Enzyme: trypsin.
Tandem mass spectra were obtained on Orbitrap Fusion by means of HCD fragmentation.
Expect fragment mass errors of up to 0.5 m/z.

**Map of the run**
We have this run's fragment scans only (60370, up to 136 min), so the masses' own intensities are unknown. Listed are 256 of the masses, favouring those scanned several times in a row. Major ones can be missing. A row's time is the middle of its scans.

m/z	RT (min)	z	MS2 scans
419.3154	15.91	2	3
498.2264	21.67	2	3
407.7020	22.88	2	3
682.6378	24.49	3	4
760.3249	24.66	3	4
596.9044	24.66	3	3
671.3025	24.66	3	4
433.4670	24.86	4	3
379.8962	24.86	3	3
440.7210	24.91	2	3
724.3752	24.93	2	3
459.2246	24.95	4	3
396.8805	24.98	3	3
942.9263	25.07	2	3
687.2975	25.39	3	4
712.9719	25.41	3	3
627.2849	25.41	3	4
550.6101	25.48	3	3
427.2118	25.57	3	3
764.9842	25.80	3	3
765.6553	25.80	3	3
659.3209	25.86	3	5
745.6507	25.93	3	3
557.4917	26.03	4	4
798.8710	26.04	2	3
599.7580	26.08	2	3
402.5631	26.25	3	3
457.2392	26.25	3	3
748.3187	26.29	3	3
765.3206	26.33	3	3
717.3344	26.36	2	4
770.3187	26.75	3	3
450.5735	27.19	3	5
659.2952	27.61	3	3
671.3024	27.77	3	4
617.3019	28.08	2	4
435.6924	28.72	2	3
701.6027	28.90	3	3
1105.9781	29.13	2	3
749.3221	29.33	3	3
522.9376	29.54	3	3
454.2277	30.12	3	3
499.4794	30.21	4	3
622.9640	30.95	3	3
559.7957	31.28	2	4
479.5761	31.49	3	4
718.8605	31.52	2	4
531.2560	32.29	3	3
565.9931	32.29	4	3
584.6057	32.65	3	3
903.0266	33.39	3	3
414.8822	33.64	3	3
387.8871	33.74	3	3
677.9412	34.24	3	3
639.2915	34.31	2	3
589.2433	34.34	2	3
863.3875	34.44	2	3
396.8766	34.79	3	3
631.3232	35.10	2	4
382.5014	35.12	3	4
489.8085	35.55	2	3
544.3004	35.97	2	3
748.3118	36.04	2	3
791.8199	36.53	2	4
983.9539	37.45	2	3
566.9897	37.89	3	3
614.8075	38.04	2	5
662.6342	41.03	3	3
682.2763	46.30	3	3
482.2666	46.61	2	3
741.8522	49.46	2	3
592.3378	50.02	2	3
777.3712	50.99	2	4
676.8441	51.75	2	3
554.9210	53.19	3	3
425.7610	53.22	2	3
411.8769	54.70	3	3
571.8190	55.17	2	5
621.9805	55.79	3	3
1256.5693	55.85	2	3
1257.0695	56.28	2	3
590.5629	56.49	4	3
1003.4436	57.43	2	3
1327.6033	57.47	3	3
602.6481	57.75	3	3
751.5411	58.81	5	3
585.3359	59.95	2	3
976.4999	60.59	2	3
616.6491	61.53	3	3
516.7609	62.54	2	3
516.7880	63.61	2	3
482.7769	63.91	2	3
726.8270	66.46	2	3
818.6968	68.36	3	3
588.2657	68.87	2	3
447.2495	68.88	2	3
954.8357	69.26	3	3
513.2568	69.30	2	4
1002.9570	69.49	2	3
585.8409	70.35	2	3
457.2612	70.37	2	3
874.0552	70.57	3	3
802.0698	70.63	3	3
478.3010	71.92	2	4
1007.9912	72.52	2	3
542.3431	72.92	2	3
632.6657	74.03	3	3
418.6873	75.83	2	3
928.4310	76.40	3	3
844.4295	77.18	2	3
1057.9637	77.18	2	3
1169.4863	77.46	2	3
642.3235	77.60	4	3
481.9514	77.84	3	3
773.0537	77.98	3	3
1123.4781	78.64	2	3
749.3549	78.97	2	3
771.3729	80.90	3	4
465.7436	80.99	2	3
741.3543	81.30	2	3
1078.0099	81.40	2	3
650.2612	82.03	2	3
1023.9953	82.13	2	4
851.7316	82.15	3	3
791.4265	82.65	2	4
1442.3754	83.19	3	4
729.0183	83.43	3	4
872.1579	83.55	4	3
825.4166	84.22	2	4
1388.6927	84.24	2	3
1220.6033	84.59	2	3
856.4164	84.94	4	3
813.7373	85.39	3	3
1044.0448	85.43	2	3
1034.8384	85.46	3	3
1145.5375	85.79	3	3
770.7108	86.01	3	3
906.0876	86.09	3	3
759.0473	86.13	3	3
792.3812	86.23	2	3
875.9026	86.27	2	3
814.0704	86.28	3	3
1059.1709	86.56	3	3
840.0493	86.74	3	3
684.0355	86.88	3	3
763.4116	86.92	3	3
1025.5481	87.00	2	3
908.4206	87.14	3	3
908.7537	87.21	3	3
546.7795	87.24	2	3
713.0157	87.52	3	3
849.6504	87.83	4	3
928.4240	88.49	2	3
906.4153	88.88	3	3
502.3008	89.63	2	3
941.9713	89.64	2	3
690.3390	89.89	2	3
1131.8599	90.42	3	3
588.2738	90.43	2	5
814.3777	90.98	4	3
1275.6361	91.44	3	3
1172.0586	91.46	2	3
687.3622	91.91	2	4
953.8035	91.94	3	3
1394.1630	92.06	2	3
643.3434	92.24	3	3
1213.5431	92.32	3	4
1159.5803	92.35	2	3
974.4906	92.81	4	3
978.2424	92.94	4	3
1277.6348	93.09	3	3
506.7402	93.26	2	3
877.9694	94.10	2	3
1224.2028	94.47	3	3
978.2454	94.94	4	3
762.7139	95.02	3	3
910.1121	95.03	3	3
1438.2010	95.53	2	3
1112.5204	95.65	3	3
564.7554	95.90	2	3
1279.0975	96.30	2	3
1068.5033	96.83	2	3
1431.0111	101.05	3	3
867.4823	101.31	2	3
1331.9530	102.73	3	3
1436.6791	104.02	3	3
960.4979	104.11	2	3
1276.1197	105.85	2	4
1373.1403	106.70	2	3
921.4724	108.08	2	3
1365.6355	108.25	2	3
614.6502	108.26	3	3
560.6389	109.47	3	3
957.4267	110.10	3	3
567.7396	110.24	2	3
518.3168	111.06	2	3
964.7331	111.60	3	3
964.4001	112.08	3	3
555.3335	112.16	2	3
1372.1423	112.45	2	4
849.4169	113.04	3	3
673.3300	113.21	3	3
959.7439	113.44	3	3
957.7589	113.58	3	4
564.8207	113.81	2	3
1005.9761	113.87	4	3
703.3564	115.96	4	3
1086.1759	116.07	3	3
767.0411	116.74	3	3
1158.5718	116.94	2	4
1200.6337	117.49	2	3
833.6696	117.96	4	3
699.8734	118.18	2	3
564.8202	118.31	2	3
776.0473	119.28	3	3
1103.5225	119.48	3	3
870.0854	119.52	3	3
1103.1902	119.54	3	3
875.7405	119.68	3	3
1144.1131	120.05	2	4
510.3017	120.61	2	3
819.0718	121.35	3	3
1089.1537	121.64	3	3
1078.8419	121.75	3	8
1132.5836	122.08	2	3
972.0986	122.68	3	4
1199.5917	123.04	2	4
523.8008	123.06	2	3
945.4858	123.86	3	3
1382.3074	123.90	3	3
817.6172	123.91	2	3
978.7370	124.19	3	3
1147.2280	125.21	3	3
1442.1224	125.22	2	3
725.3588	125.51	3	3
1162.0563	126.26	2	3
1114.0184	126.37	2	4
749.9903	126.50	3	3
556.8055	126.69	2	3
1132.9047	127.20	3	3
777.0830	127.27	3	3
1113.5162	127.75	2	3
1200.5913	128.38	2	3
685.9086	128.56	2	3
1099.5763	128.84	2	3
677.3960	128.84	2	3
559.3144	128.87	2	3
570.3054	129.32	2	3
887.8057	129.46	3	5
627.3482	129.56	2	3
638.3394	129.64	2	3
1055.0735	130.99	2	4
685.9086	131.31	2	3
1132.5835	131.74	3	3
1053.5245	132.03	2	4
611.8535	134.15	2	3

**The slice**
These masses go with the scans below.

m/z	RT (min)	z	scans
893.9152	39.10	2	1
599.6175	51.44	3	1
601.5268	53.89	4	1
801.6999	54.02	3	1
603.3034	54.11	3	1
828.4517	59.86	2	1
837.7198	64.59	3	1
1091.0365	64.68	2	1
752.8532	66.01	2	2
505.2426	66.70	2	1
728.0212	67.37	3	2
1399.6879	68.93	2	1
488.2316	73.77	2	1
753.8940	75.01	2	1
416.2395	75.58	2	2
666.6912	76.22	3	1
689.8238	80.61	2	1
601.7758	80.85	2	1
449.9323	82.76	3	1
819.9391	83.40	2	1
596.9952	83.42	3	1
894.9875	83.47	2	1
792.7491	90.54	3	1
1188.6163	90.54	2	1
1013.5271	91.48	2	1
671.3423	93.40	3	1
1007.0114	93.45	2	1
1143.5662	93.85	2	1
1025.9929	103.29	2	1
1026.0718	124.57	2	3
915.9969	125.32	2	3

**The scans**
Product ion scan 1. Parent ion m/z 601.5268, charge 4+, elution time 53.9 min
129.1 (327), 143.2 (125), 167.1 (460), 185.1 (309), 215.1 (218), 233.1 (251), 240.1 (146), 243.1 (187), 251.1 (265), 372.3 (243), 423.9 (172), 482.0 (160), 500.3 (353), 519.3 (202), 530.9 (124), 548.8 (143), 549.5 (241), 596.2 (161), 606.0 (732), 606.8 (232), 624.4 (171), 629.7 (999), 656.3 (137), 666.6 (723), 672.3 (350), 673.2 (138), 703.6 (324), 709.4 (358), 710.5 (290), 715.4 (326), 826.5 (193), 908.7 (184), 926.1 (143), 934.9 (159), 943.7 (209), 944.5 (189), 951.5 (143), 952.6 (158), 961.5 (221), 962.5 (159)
Best match: EMEQAGLRPSLMVDCSHGNSNK
Conf.: 0.90
Peaks accounted for: 629.7 y18+++ | 606.0 y17+++ | 500.3 b4-H2O | 672.3 b12++ or y19+++ | 129.1 y1-H2O | 715.4 y20+++ or b20+++ | 233.1 a2 | 372.3 y7++ or b3-H2O | 961.5 y9 | 943.7 y18++ | 519.3 y5 | 243.1 y2-H2O or b2-H2O | 423.9 y8++ | 596.2 y11++ | 962.5 y9 isotope | 656.3 y6 | 530.9 y10++

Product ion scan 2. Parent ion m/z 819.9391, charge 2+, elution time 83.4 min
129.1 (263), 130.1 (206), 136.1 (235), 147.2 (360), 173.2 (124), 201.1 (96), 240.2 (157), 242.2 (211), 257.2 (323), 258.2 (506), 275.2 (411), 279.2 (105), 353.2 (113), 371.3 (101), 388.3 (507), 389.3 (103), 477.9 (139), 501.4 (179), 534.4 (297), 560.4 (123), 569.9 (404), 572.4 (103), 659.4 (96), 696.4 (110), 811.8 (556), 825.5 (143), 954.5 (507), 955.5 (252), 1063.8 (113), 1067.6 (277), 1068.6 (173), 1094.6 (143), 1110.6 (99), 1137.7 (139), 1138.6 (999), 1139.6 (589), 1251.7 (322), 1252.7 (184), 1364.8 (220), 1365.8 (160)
Best match: [-17.0265]-QLAERDEELAILQK
Conf.: 0.99
Peaks accounted for: 1138.6 b10 | 1139.6 b10 isotope | 954.5 b8 | 388.3 y3 | 258.2 y2-NH3 | 275.2 y2 | 569.9 b10++ | 147.2 y1 | 257.2 y2-H2O | 1251.7 b11 | 534.4 b9++ | 1067.6 b9 | 955.5 b8 isotope | 1364.8 b12 | 1252.7 b11 isotope | 501.4 y4 | 1068.6 b9 isotope | 1365.8 b12 isotope | 825.5 b7 | 477.9 b8++ | 696.4 b6 | 279.2 b3-NH3 | 572.4 y5 | 389.3 y3 isotope | 371.3 y3-NH3 | 1110.6 a10

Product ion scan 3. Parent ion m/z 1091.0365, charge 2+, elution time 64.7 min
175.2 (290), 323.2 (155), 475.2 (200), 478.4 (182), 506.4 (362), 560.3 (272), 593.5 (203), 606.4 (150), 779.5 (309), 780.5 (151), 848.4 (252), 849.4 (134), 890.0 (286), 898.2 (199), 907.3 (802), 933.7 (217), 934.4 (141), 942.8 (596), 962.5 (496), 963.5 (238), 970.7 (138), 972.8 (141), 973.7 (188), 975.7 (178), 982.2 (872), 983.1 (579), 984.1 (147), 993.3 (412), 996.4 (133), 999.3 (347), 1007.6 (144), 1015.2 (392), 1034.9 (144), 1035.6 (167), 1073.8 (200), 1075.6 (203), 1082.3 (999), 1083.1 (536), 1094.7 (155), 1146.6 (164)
Best match: LAIAHSADQQALNGGQMGWGR
Conf.: 0.99
Peaks accounted for: 1082.3 parent-H2O++ | 907.3 y17++ or b9 | 942.8 y18++ | 962.5 y9 | 506.4 b5 | 999.3 y19++ | 779.5 b8 | 175.2 y1 | 848.4 y8 | 963.5 y9 isotope | 933.7 y18-H2O++ | 1075.6 y10 | 593.5 b6 | 475.2 y4 | 898.2 y17-H2O++ | 478.4 a5 | 975.7 b19++ | 1035.6 b10 | 1146.6 y11 | 780.5 b8 isotope | 606.4 y5 | 1007.6 a10 | 1034.9 y20++ | 849.4 y8 isotope

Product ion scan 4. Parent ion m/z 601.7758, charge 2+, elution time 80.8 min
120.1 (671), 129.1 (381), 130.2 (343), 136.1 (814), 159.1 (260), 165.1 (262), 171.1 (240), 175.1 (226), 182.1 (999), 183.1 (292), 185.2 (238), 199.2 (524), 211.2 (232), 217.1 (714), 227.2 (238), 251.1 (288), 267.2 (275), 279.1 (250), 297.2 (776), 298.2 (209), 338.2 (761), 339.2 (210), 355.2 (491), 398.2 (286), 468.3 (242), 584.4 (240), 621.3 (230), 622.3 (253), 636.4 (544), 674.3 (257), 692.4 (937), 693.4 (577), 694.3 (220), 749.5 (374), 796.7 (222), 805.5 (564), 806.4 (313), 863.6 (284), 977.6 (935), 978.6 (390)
Best match: EHAPWALTDY
Conf.: 0.99
Peaks accounted for: 182.1 y1 | 692.4 b6 | 136.1 immonium Y | 297.2 y2 | 338.2 b3 | 805.5 b7 | 806.4 b7 isotope | 398.2 y3 | 267.2 b2 | 165.1 y1-NH3 | 159.1 immonium W | 674.3 b6-H2O | 279.1 y2-H2O | 621.3 b5

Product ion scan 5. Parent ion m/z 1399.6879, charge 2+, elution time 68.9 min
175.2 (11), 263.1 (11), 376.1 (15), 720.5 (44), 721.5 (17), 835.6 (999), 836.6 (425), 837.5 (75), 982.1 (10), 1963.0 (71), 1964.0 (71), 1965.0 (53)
Best match: no reliable match

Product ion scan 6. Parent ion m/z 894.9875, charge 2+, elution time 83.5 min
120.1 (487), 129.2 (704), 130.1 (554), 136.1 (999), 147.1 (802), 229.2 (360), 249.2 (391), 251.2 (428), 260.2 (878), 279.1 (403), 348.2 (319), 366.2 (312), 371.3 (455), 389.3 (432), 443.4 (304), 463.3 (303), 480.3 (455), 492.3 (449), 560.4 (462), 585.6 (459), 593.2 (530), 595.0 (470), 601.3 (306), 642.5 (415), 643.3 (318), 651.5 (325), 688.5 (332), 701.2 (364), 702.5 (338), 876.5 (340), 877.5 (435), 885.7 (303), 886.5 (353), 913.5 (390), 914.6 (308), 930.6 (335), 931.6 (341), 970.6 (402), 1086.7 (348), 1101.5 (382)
Best match: STFRPNPIGMSLVELK
Conf.: 0.99
Peaks accounted for: 260.2 y2 | 147.1 y1 | 120.1 immonium F | 492.3 b4 | 389.3 y3 | 970.6 b9 | 913.5 b8 | 1101.5 b10 | 1086.7 y10 | 876.5 y8 | 688.5 y6 | 601.3 y5

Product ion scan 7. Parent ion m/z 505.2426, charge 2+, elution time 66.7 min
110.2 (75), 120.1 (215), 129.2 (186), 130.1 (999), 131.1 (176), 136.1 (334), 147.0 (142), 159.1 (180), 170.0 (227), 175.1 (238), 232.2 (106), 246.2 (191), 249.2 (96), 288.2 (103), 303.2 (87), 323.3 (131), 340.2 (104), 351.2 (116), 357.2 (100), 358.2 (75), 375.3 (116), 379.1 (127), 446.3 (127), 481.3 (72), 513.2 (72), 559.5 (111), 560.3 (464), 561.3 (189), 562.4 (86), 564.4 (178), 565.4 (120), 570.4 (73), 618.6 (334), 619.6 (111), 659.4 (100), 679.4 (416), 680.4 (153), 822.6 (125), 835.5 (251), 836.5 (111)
Best match: ACGVDFEIR
Conf.: 0.90
Peaks accounted for: 679.4 y5 | 835.5 y7 | 175.1 b2 or y1 | 120.1 immonium F | 564.4 y4 | 680.4 y5 isotope | 147.0 a2 | 446.3 b5 | 836.5 y7 isotope | 232.2 b3 | 340.2 y5++ | 288.2 y2 | 303.2 a4

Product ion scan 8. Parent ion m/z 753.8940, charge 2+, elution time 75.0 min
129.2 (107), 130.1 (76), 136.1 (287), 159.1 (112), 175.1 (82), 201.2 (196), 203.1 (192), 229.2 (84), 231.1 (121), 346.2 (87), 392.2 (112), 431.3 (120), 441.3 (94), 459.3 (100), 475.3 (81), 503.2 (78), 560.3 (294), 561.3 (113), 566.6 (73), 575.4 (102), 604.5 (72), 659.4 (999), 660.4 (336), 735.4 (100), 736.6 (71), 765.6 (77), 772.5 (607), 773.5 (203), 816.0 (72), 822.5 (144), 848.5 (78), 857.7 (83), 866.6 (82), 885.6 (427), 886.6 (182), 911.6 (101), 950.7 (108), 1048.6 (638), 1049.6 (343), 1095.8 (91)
Best match: TEN[+0.9840]LYILPASQTR
Conf.: 0.99
Peaks accounted for: 659.4 y6 | 1048.6 y9 | 772.5 y7 | 885.6 y8 | 1049.6 y9 isotope | 660.4 y6 isotope | 136.1 immonium Y | 773.5 y7 isotope | 203.1 a2 | 886.6 y8 isotope | 231.1 b2 | 431.3 a4 | 459.3 b4 | 735.4 b6 | 441.3 b4-H2O | 346.2 b3 | 175.1 y1 | 848.5 b7 | 604.5 b5-H2O

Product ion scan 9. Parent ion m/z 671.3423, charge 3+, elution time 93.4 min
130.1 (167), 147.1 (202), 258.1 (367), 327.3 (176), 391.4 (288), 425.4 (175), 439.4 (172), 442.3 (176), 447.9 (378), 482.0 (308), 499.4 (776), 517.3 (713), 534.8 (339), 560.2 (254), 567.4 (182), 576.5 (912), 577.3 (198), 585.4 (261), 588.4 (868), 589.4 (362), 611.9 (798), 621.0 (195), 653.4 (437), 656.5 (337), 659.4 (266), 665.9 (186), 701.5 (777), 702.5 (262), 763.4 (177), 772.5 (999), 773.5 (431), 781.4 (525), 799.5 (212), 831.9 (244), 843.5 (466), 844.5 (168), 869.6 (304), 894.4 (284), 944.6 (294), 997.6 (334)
Best match: EGHSLEQLCATAALAGEAIK
Conf.: 0.90
Peaks accounted for: 772.5 y8 | 576.5 b11-H2O++ | 588.4 y6 | 611.9 b12-H2O++ | 701.5 y7 | 517.3 y5 | 781.4 b7 | 843.5 y9 | 653.4 b6 | 773.5 y8 isotope | 447.9 b8++ | 589.4 y6 isotope | 534.8 b10++ | 656.5 b13++ | 997.6 b9 | 944.6 y10 | 391.4 b7++ | 894.4 b8 | 702.5 y7 isotope | 585.4 b11++ | 560.2 y12++ | 147.1 y1 | 621.0 b12++ | 763.4 b7-H2O | 327.3 b6++ | 442.3 y4-H2O | 844.5 y9 isotope | 130.1 y1-NH3

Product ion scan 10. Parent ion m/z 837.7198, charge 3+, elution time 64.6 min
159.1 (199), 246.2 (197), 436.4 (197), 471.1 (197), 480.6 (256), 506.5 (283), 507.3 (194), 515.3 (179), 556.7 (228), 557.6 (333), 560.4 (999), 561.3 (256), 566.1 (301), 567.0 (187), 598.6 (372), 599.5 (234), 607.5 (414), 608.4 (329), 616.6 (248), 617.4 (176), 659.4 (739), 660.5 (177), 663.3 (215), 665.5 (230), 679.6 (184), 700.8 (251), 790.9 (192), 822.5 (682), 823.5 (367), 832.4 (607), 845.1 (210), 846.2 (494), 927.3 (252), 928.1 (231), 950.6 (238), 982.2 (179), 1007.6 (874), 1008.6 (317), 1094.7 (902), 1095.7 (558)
Best match: unknown

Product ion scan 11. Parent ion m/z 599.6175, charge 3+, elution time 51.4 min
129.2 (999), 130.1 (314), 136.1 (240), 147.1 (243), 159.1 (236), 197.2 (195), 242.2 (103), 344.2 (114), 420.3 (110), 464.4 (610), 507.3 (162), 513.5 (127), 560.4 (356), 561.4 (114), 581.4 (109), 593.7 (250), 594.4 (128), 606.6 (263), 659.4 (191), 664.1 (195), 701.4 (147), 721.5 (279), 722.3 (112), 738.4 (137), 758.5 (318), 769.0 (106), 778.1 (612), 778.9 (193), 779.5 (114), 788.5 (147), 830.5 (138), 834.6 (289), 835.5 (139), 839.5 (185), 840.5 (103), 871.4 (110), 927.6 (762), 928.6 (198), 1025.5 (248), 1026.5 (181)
Best match: KILDDWGETCKGCAEK as its M+1 isotope
Conf.: 0.90
Peaks accounted for: 129.2 y1-H2O | 778.1 y14++ | 834.6 y15++ | 721.5 y13++ | 606.6 y11++ | 593.7 parent-H2O+++ | 1025.5 y10 | 147.1 y1 | 159.1 immonium W | 664.1 y12++ | 839.5 y8 | 1026.5 y10 isotope | 507.3 y5 | 738.4 y7 | 513.5 y10++ | 420.3 y8++ | 581.4 b10++ | 769.0 y14-H2O++ | 242.2 b2 | 840.5 y8 isotope

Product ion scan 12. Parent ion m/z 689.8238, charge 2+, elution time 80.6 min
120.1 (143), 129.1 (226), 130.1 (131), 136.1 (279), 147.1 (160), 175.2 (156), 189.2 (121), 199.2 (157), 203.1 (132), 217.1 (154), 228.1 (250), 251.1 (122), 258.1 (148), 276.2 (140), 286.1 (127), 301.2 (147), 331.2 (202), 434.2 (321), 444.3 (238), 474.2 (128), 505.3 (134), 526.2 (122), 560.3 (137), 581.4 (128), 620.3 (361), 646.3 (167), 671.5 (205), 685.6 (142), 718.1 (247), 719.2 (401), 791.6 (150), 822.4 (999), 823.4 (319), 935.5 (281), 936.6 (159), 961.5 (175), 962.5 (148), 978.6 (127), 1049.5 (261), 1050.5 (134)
Best match: LCLNICVGESGDR
Conf.: 0.90
Peaks accounted for: 822.4 y8 | 719.2 y7 | 620.3 y6 | 434.2 y4 | 823.4 y8 isotope | 935.5 y9 | 1049.5 y10 | 444.3 b4 | 936.6 y9 isotope | 199.2 b2-H2O | 175.2 y1 | 217.1 b2 | 1050.5 y10 isotope | 189.2 a2

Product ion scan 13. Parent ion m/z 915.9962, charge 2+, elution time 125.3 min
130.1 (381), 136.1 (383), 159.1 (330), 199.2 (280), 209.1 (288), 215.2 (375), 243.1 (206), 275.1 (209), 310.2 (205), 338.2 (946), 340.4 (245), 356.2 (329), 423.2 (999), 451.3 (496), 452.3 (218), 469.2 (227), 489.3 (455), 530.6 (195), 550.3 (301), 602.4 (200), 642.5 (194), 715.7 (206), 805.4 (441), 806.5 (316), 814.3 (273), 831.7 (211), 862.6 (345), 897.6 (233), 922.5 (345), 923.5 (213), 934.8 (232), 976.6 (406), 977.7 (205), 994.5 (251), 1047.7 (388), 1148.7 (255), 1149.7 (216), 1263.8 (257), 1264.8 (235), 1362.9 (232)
Best match: EPEIVDTANFLITLGAK
Conf.: 0.99
Peaks accounted for: 338.2 b3-H2O | 451.3 b4-H2O | 489.3 y5 | 976.6 y9 | 1047.7 y10 | 862.6 y8 | 356.2 b3 | 550.3 b5-H2O | 209.1 b2-H2O | 199.2 a2 | 1263.8 y12 | 1148.7 y11 | 1264.8 y12 isotope | 1362.9 y13 | 469.2 b4 | 1149.7 y11 isotope | 275.1 y3 | 715.7 y7 | 977.7 y9 isotope | 602.4 y6

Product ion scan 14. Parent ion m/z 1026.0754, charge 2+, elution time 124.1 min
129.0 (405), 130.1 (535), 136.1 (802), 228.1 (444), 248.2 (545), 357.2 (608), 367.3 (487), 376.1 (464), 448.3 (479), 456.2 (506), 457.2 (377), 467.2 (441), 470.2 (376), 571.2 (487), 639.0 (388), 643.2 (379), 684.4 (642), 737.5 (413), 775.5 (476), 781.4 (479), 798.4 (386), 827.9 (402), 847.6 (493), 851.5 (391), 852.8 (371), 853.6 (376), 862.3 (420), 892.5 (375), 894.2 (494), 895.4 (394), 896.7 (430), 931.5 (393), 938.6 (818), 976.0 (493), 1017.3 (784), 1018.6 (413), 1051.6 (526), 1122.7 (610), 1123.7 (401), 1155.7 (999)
Best match: LNEVDLVLHSLEQITVTK
Conf.: 0.99
Peaks accounted for: 1155.7 y10 | 1017.3 parent-H2O++ | 684.4 b6 | 357.2 b3 | 248.2 y2 | 456.2 b4 | 571.2 b5 | 448.3 y4 | 228.1 b2 | 1018.6 y9 | 931.5 y8 | 798.4 y14++

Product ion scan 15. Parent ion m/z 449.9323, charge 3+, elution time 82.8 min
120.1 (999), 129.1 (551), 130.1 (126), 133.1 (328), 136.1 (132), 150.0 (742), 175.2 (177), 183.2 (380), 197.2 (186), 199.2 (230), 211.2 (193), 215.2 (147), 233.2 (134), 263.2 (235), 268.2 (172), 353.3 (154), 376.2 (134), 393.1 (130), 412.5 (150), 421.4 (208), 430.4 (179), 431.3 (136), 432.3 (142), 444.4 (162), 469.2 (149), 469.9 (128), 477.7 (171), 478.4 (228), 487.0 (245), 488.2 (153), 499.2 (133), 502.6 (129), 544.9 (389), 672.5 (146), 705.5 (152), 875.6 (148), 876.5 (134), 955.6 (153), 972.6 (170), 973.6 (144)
Best match: QKHPTIPIGLLM
Conf.: 0.99
Peaks accounted for: 150.0 y1 | 129.1 b2++ | 487.0 b9++ | 263.2 y2 | 972.6 b9 | 353.3 b6++ | 705.5 b6 | 376.2 y3

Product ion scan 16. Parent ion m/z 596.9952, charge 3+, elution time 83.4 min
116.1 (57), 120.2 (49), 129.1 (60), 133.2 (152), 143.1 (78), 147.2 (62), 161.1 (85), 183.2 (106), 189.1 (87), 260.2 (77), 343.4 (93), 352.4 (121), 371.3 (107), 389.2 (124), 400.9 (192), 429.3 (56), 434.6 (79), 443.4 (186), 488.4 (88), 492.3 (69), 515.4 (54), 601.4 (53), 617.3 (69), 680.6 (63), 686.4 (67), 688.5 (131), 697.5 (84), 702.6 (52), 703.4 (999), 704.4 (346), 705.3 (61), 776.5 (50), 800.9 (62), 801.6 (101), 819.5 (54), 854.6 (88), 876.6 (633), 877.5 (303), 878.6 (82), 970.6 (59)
The same neutral mass as scan 6, in a different charge state and at about the same time. The peaks in common include that scan's b4, b9, y1, y2, y3, y5, y6 and y8.
Best match: STFRPNPIGMSLVELK
Conf.: 0.99
Peaks accounted for: 703.4 b6 | 876.6 y8 | 704.4 b6 isotope | 877.5 y8 isotope | 400.9 b7++ | 688.5 y6 | 389.2 y3 | 352.4 b6++ | 371.3 y3-H2O | 488.4 y4 | 189.1 b2 | 161.1 a2 | 260.2 y2 | 492.3 b4 | 686.4 b6-NH3 | 147.2 y1 | 800.9 y14++ | 129.1 y1-H2O | 970.6 b9 | 819.5 y7 | 601.4 y5 | 120.2 immonium F

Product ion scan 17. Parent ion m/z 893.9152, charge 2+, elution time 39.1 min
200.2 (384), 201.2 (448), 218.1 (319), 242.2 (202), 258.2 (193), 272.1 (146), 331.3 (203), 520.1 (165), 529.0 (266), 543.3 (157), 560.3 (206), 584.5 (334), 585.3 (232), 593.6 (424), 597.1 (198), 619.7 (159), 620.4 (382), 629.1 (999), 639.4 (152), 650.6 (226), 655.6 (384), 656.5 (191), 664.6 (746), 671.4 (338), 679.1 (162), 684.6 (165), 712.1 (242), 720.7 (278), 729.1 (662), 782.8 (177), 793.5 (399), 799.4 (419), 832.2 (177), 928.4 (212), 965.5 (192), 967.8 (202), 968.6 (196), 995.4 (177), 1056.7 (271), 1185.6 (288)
Best match: ERQEQQEQEAAELQA
Conf.: 0.99
Peaks accounted for: 629.1 b10++ | 664.6 b11++ | 729.1 b12++ | 201.2 y2-NH3 | 593.6 b9++ | 799.4 b6 | 200.2 y2-H2O | 671.4 b5 | 218.1 y2 | 1185.6 b9 | 1056.7 b8 | 529.0 b8++ | 928.4 b7 | 331.3 y3 | 258.2 a2 | 543.3 b4

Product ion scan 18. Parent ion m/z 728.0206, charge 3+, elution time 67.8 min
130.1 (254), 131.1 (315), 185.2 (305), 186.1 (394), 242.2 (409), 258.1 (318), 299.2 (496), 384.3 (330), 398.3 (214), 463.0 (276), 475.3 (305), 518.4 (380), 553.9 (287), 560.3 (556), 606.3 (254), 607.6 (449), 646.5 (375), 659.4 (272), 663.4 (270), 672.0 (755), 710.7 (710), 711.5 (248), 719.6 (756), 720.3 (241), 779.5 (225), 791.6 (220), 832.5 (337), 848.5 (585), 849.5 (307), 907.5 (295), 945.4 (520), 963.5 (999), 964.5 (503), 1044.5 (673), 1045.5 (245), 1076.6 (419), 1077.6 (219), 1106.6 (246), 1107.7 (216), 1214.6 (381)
Best match: LAIAHSADQQALN[+0.9840]GGQMGWGR
Conf.: 0.40
Also possible: another sequence or form (0.60)
Peaks accounted for: 963.5 y9 | 848.5 y8 | 945.4 y9-H2O | 964.5 y9 isotope | 1076.6 y10 | 518.4 b10++ | 849.5 y8 isotope | 185.2 b2 | 475.3 y4 | 907.5 b9 or y17++ | 553.9 b11++ | 606.3 y5 | 1106.6 b11 | 779.5 b8 | 791.6 y7 | 1077.6 y10 isotope | 1107.7 b11 isotope

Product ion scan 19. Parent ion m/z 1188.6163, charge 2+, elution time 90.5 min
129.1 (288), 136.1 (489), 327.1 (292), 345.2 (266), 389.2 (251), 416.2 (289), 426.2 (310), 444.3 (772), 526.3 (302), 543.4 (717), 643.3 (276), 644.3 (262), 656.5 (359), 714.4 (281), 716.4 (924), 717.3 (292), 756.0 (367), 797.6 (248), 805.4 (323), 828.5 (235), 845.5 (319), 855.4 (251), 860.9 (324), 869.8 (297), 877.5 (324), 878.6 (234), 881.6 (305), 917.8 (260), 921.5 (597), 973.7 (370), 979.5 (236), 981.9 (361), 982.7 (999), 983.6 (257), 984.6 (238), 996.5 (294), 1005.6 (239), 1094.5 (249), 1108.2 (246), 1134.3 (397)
Best match: ETNVVLKPGMTFTIEPMVNAGK
Conf.: 0.90
Peaks accounted for: 716.4 y7 | 444.3 b4 | 543.4 b5 | 921.5 b9-NH3 | 656.5 b6 | 860.9 y16++ | 845.5 y8 | 426.2 b4-H2O | 881.6 b8 | 526.3 b5-NH3 | 327.1 b3-H2O | 717.3 y7 isotope | 416.2 a4 | 129.1 y1-H2O | 345.2 b3 | 917.8 y17++ | 389.2 y4 | 828.5 y8-NH3

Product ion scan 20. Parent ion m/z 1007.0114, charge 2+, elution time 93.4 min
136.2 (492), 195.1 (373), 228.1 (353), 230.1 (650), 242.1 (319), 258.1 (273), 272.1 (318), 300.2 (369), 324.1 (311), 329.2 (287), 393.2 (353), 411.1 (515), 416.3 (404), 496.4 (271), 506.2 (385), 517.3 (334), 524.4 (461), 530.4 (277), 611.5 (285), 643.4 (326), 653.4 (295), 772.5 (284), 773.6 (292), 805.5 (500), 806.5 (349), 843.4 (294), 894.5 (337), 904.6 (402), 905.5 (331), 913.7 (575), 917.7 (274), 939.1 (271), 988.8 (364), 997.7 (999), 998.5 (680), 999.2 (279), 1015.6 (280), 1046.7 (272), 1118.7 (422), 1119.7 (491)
Best match: EGHSLEQLCATAALAGEAIK as its M+1 isotope
Conf.: 0.90
Peaks accounted for: 997.7 parent-H2O++ | 913.7 y18++ | 411.1 b4 | 524.4 b5 | 1118.7 y12 | 506.2 b5-H2O | 393.2 b4-H2O | 894.5 b8 | 517.3 y5 | 324.1 b3 | 653.4 b6 | 843.4 y9 | 772.5 y8 | 1015.6 y11 | 496.4 a5

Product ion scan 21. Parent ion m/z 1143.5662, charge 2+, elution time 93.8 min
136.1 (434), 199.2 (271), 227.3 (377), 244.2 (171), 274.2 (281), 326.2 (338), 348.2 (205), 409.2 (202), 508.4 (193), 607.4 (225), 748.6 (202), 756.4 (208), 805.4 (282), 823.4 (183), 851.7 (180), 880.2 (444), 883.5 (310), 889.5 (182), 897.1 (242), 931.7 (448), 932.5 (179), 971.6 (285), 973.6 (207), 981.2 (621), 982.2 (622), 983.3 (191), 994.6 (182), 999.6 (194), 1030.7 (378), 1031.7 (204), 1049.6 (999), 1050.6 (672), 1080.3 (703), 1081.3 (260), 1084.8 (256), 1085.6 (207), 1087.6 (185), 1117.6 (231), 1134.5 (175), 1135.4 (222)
Best match: LLVVCGPCSIHDPETALEYAR
Conf.: 0.90
Peaks accounted for: 1049.6 y9 | 1050.6 y9 isotope | 981.2 y18++ | 931.7 y17++ | 880.2 y16++ | 136.1 immonium Y | 1030.7 y19++ | 227.3 b2 | 326.2 b3 | 805.4 y7-H2O | 199.2 a2 | 1135.4 parent-NH3++ | 409.2 y3 | 823.4 y7 | 851.7 y15++ | 1134.5 parent-H2O++

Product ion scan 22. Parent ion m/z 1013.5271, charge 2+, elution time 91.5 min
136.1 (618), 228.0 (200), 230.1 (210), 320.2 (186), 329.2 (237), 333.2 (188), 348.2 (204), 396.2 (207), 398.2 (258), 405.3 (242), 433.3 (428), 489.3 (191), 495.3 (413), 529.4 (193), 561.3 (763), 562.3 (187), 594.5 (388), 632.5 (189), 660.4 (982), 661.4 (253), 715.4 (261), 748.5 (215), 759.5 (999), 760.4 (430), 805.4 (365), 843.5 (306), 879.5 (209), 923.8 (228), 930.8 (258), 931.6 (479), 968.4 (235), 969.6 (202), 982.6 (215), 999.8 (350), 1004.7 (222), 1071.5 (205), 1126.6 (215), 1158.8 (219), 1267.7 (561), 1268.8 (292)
Best match: [+27.9949]-HPGLQVVPVVEQPEAGWR
Conf.: 0.85
Also possible: another sequence or form (0.15)
Peaks accounted for: 759.5 b7 | 660.4 b6 | 561.3 b5 | 1267.7 y11 | 760.4 b7 isotope | 433.3 b4 | 805.4 b15++ | 843.5 y7 | 1268.8 y11 isotope | 715.4 y6 | 661.4 b6 isotope | 405.3 a4 | 1004.7 parent-H2O++ | 1071.5 y9 | 489.3 y4 | 562.3 b5 isotope | 320.2 b3

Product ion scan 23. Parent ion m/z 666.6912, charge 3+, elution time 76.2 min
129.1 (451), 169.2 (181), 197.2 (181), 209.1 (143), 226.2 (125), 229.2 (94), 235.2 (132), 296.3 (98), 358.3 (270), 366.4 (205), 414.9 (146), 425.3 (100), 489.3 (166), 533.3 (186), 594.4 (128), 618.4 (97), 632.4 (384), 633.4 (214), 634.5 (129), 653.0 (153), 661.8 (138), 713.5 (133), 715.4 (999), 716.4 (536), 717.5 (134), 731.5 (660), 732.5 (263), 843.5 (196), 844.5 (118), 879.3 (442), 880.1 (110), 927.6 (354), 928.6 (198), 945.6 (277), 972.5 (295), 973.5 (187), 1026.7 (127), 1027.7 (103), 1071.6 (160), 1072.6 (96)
Relative to scan 22, the neutral mass is about 27.99 Da lighter. Recurring here: scan 22's y4, y6, y7 and y9. Shifted by that mass: that scan's b5 to 533.3, b6 to 632.4, b7 to 731.5.
Best match: HPGLQVVPVVEQPEAGWR
Conf.: 0.99
Peaks accounted for: 715.4 y6 | 731.5 b7 | 716.4 y6 isotope | 632.4 b6 | 927.6 b9 | 972.5 y8 | 358.3 y6++ | 732.5 b7 isotope | 366.4 b7++ | 928.6 b9 isotope | 843.5 y7 | 973.5 y8 isotope | 533.3 b5 | 489.3 y4 | 1071.6 y9 | 414.9 b8++ | 713.5 b7-H2O | 235.2 b2 | 1026.7 b10 | 844.5 y7 isotope | 1027.7 b10 isotope | 618.4 y5 | 1072.6 y9 isotope

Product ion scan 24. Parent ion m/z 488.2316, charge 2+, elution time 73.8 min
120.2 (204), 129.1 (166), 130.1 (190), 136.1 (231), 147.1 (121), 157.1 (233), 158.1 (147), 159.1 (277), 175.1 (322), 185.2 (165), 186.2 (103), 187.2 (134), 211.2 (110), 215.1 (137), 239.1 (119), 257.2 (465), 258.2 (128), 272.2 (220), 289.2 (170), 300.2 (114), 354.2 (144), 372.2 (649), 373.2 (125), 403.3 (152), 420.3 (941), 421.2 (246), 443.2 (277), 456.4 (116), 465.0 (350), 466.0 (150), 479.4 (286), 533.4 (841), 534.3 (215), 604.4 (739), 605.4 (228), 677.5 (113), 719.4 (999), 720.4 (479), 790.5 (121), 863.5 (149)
Best match: [+27.9949]-EVDAIMNR
Conf.: 0.85
Also possible: another sequence or form (0.15)
Peaks accounted for: 719.4 y6 | 420.3 y3 | 533.4 y4 | 604.4 y5 | 372.2 b3 | 720.4 y6 isotope | 257.2 b2 | 175.1 y1 | 479.4 parent-H2O++ | 443.2 b4 | 421.2 y3 isotope | 157.1 y1-H2O | 605.4 y5 isotope | 272.2 y2-NH3 | 534.3 y4 isotope | 130.1 a1 | 289.2 y2 | 403.3 y3-NH3 | 354.2 b3-H2O | 373.2 b3 isotope | 239.1 b2-H2O

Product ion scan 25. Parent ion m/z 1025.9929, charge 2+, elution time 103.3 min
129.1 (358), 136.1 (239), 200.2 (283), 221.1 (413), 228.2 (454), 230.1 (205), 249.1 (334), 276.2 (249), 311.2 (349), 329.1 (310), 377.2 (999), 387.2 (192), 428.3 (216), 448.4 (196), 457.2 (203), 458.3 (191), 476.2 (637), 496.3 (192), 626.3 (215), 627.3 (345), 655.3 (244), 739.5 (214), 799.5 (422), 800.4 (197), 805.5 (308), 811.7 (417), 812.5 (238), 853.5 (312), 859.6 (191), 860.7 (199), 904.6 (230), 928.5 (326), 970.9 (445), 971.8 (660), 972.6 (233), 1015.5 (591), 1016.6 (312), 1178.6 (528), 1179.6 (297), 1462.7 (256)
Best match: TFQVLGNLYSEGDCTYLK
Conf.: 0.90
Peaks accounted for: 377.2 b3 | 476.2 b4 | 1015.5 y9 | 1178.6 y10 | 799.5 y7 | 221.1 a2 | 129.1 y1-H2O | 627.3 y5 | 249.1 b2 | 928.5 y8 | 1016.6 y9 isotope | 1179.6 y10 isotope | 1462.7 y13 | 136.1 immonium Y | 800.4 y7 isotope | 448.4 a4

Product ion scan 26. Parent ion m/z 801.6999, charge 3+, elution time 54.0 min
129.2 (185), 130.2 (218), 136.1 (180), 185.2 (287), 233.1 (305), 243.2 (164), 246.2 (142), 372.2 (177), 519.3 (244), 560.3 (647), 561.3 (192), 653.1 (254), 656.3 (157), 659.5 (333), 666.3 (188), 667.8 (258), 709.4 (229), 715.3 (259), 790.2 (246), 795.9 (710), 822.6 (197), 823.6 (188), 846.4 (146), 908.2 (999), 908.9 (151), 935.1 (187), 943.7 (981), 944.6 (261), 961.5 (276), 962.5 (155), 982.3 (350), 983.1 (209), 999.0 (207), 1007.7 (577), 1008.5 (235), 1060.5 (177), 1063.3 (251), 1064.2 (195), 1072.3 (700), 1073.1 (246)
Same neutral mass as scan 1, at another charge and at about the same time. The peaks in common include that scan's y5, y6, y9 and y18++.
Best match: EMEQAGLRPSLMVDCSHGNSNK
Conf.: 0.90
Peaks accounted for: 908.2 y17++ | 943.7 y18++ | 795.9 parent-H2O+++ | 1072.3 y20++ or b20++ | 1007.7 y19++ | 233.1 a2 | 961.5 y9 | 715.3 y20+++ or b20+++ | 653.1 y12++ | 519.3 y5 | 129.2 y1-H2O | 372.2 y7++ or b3-H2O | 1060.5 y10 | 243.2 y2-H2O or b2-H2O | 656.3 y6 | 962.5 y9 isotope | 846.4 y8

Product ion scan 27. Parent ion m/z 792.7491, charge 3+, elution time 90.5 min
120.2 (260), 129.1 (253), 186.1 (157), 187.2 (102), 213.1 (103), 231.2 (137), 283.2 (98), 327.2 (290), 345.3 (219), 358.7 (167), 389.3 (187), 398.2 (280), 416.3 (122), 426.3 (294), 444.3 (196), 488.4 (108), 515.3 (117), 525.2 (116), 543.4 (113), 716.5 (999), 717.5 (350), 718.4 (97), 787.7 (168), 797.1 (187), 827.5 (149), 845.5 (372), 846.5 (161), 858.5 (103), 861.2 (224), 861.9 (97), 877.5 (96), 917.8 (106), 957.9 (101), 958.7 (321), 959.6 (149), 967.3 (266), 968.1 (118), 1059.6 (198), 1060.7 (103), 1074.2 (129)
Same neutral mass as scan 19, in a different charge state and at about the same time. Recurring here: scan 19's b3, b4, b5, y4, y7, y8, y16++ and y17++.
Best match: ETNVVLKPGMTFTIEPMVNAGK
Conf.: 0.99
Peaks accounted for: 716.5 y7 | 845.5 y8 | 717.5 y7 isotope | 958.7 y9 | 426.3 b4-H2O | 327.2 b3-H2O | 967.3 y18++ | 120.2 immonium F | 129.1 y1-H2O | 861.2 y16++ | 345.3 b3 | 1059.6 y10 | 444.3 b4 | 797.1 y15++ | 389.3 y4 | 846.5 y8 isotope | 827.5 y8-H2O | 959.6 y9 isotope | 231.2 b2 | 416.3 a4 | 515.3 a5 | 525.2 b5-H2O | 543.4 b5 | 488.4 y5 | 917.8 y17++ | 213.1 b2-H2O | 1060.7 y10 isotope

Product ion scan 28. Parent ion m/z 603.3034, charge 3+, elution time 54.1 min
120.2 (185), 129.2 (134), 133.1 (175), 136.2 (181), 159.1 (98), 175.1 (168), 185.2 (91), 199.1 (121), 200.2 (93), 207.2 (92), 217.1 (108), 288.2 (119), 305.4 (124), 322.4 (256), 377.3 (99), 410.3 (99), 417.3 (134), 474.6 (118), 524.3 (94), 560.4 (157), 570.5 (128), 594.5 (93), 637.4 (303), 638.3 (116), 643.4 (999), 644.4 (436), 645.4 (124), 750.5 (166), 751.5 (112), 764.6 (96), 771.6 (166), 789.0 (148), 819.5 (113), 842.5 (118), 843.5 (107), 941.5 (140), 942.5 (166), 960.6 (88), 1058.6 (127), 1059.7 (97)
Best match: SGHQNLLSEAQPELER
Conf.: 0.99
Peaks accounted for: 643.4 y5 | 644.4 y5 isotope | 637.4 b6 | 322.4 y5++ | 175.1 y1 | 750.5 b7 | 771.6 y6 | 417.3 y3 | 1058.6 y9 | 842.5 y7 | 638.3 b6 isotope | 819.5 b8-H2O | 410.3 b4 or b8-H2O++ | 1059.7 y9 isotope | 524.3 b5

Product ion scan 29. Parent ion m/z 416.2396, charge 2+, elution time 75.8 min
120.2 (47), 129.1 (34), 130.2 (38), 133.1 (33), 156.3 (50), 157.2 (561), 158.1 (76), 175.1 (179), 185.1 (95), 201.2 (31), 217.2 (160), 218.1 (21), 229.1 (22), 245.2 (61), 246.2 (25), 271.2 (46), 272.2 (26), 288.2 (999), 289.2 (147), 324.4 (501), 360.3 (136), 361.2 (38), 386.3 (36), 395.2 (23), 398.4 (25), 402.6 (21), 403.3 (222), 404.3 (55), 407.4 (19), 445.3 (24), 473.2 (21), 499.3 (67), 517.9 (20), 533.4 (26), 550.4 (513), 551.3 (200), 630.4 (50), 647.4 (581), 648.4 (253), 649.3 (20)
Best match: ALPFDLR
Conf.: 0.99
Peaks accounted for: 288.2 y2 | 647.4 y5 | 157.2 a2 or y1-H2O | 550.4 y4 | 324.4 y5++ | 648.4 y5 isotope | 403.3 y3 | 551.3 y4 isotope | 175.1 y1 | 185.1 b2 | 404.3 y3 isotope | 630.4 y5-NH3 | 120.2 immonium F | 271.2 y2-NH3 | 386.3 y3-NH3 | 533.4 y4-NH3

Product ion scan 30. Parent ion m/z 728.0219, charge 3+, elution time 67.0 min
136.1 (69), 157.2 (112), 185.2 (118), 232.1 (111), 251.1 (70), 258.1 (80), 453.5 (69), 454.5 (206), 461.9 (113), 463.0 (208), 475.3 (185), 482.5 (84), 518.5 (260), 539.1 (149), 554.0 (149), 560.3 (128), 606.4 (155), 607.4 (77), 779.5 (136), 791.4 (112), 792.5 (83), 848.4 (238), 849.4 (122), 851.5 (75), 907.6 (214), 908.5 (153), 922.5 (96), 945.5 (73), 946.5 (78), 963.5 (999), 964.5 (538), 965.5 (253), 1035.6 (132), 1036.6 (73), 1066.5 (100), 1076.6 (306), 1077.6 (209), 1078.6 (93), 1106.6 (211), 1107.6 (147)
Best match: LAIAHSADQQALN[+0.9840]GGQMGWGR
Conf.: 0.35
Also possible: another sequence or form (0.65)
Peaks accounted for: 963.5 y9 | 964.5 y9 isotope | 1076.6 y10 | 518.5 b10++ | 848.4 y8 | 907.6 b9 | 1106.6 b11 | 1077.6 y10 isotope | 454.5 b9++ | 475.3 y4 | 606.4 y5 | 908.5 b9 isotope | 554.0 b11++ | 539.1 y10++ | 1107.6 b11 isotope | 779.5 b8 | 1035.6 b10 | 849.4 y8 isotope | 185.2 b2 | 157.2 a2 or y1-H2O | 791.4 y7 | 232.1 y2 | 482.5 y9++ | 946.5 y9-NH3 | 607.4 y5 isotope | 945.5 y9-H2O | 1036.6 b10 isotope

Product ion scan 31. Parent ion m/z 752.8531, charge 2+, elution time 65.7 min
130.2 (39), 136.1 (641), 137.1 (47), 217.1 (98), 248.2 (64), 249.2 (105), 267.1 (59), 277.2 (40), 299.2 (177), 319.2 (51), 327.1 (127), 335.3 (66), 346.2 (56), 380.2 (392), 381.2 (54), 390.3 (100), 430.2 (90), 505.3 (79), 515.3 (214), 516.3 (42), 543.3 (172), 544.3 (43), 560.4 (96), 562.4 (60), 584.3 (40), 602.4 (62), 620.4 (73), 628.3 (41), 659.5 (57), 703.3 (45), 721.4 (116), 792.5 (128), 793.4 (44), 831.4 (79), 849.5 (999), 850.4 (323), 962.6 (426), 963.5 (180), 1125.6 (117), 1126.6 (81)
Best match: LCYYIGATDDAATK
Conf.: 0.90
Peaks accounted for: 849.5 y9 | 136.1 immonium Y | 962.6 y10 | 380.2 b3 | 850.4 y9 isotope | 515.3 a4 | 963.5 y10 isotope | 543.3 b4 | 792.5 y8 | 1125.6 y11 | 721.4 y7 | 390.3 y4 | 217.1 b2 | 1126.6 y11 isotope | 505.3 y5 | 831.4 y9-H2O | 620.4 y6 | 248.2 y2 | 602.4 y6-H2O | 381.2 b3 isotope | 319.2 y3 | 703.3 y7-H2O | 793.4 y8 isotope | 544.3 b4 isotope | 628.3 a5 | 130.2 y1-NH3

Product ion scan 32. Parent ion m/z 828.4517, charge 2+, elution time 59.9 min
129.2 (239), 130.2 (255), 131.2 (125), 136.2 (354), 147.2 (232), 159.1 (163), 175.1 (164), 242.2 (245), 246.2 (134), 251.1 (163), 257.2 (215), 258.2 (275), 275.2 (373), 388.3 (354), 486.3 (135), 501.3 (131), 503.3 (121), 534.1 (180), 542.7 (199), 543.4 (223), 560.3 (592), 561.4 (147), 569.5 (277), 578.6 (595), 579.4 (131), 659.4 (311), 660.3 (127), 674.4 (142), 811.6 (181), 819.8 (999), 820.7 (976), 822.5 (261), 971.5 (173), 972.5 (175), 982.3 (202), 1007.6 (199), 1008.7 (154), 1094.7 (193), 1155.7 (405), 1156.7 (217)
Against scan 2, this peptide measures about 17.03 Da heavier. Recurring here: scan 2's y1, y2, y3 and y4. Moved by the same mass, divided by the ion's charge: that scan's b8 to 971.5, b8++ to 486.3, b10 to 1155.7, b10++ to 578.6.
Best match: QLAERDEELAILQK
Conf.: 0.99
Peaks accounted for: 819.8 parent-H2O++ | 578.6 b10++ | 1155.7 b10 | 275.2 y2 | 388.3 y3 | 258.2 y2-NH3 | 130.2 y1-NH3 | 242.2 b2 | 129.2 y1-H2O | 147.2 y1 | 1156.7 b10 isotope | 257.2 y2-H2O | 971.5 b8 | 486.3 b8++ | 501.3 y4

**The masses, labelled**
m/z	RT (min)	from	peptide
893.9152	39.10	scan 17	ERQEQQEQEAAELQA
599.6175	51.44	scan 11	KILDDWGETCKGCAEK as its M+1 isotope
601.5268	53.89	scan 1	EMEQAGLRPSLMVDCSHGNSNK
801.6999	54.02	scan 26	EMEQAGLRPSLMVDCSHGNSNK
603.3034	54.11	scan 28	SGHQNLLSEAQPELER
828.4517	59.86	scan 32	QLAERDEELAILQK
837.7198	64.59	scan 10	unassigned
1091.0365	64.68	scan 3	LAIAHSADQQALNGGQMGWGR
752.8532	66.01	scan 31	LCYYIGATDDAATK
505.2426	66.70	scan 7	ACGVDFEIR
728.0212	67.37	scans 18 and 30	LAIAHSADQQALN[+0.9840]GGQMGWGR (only a guess)
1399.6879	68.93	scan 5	unassigned
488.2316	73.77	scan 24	[+27.9949]-EVDAIMNR
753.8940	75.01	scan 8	TEN[+0.9840]LYILPASQTR
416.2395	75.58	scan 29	ALPFDLR
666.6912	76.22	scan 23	HPGLQVVPVVEQPEAGWR
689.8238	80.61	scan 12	LCLNICVGESGDR
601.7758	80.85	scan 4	EHAPWALTDY
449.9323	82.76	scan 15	QKHPTIPIGLLM
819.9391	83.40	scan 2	[-17.0265]-QLAERDEELAILQK
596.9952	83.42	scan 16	STFRPNPIGMSLVELK
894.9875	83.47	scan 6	STFRPNPIGMSLVELK
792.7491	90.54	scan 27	ETNVVLKPGMTFTIEPMVNAGK
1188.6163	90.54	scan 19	ETNVVLKPGMTFTIEPMVNAGK
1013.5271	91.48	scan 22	[+27.9949]-HPGLQVVPVVEQPEAGWR
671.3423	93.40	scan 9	EGHSLEQLCATAALAGEAIK
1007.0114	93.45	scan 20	EGHSLEQLCATAALAGEAIK as its M+1 isotope
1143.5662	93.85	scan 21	LLVVCGPCSIHDPETALEYAR
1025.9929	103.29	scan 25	TFQVLGNLYSEGDCTYLK
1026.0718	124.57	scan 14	LNEVDLVLHSLEQITVTK
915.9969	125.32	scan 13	EPEIVDTANFLITLGAK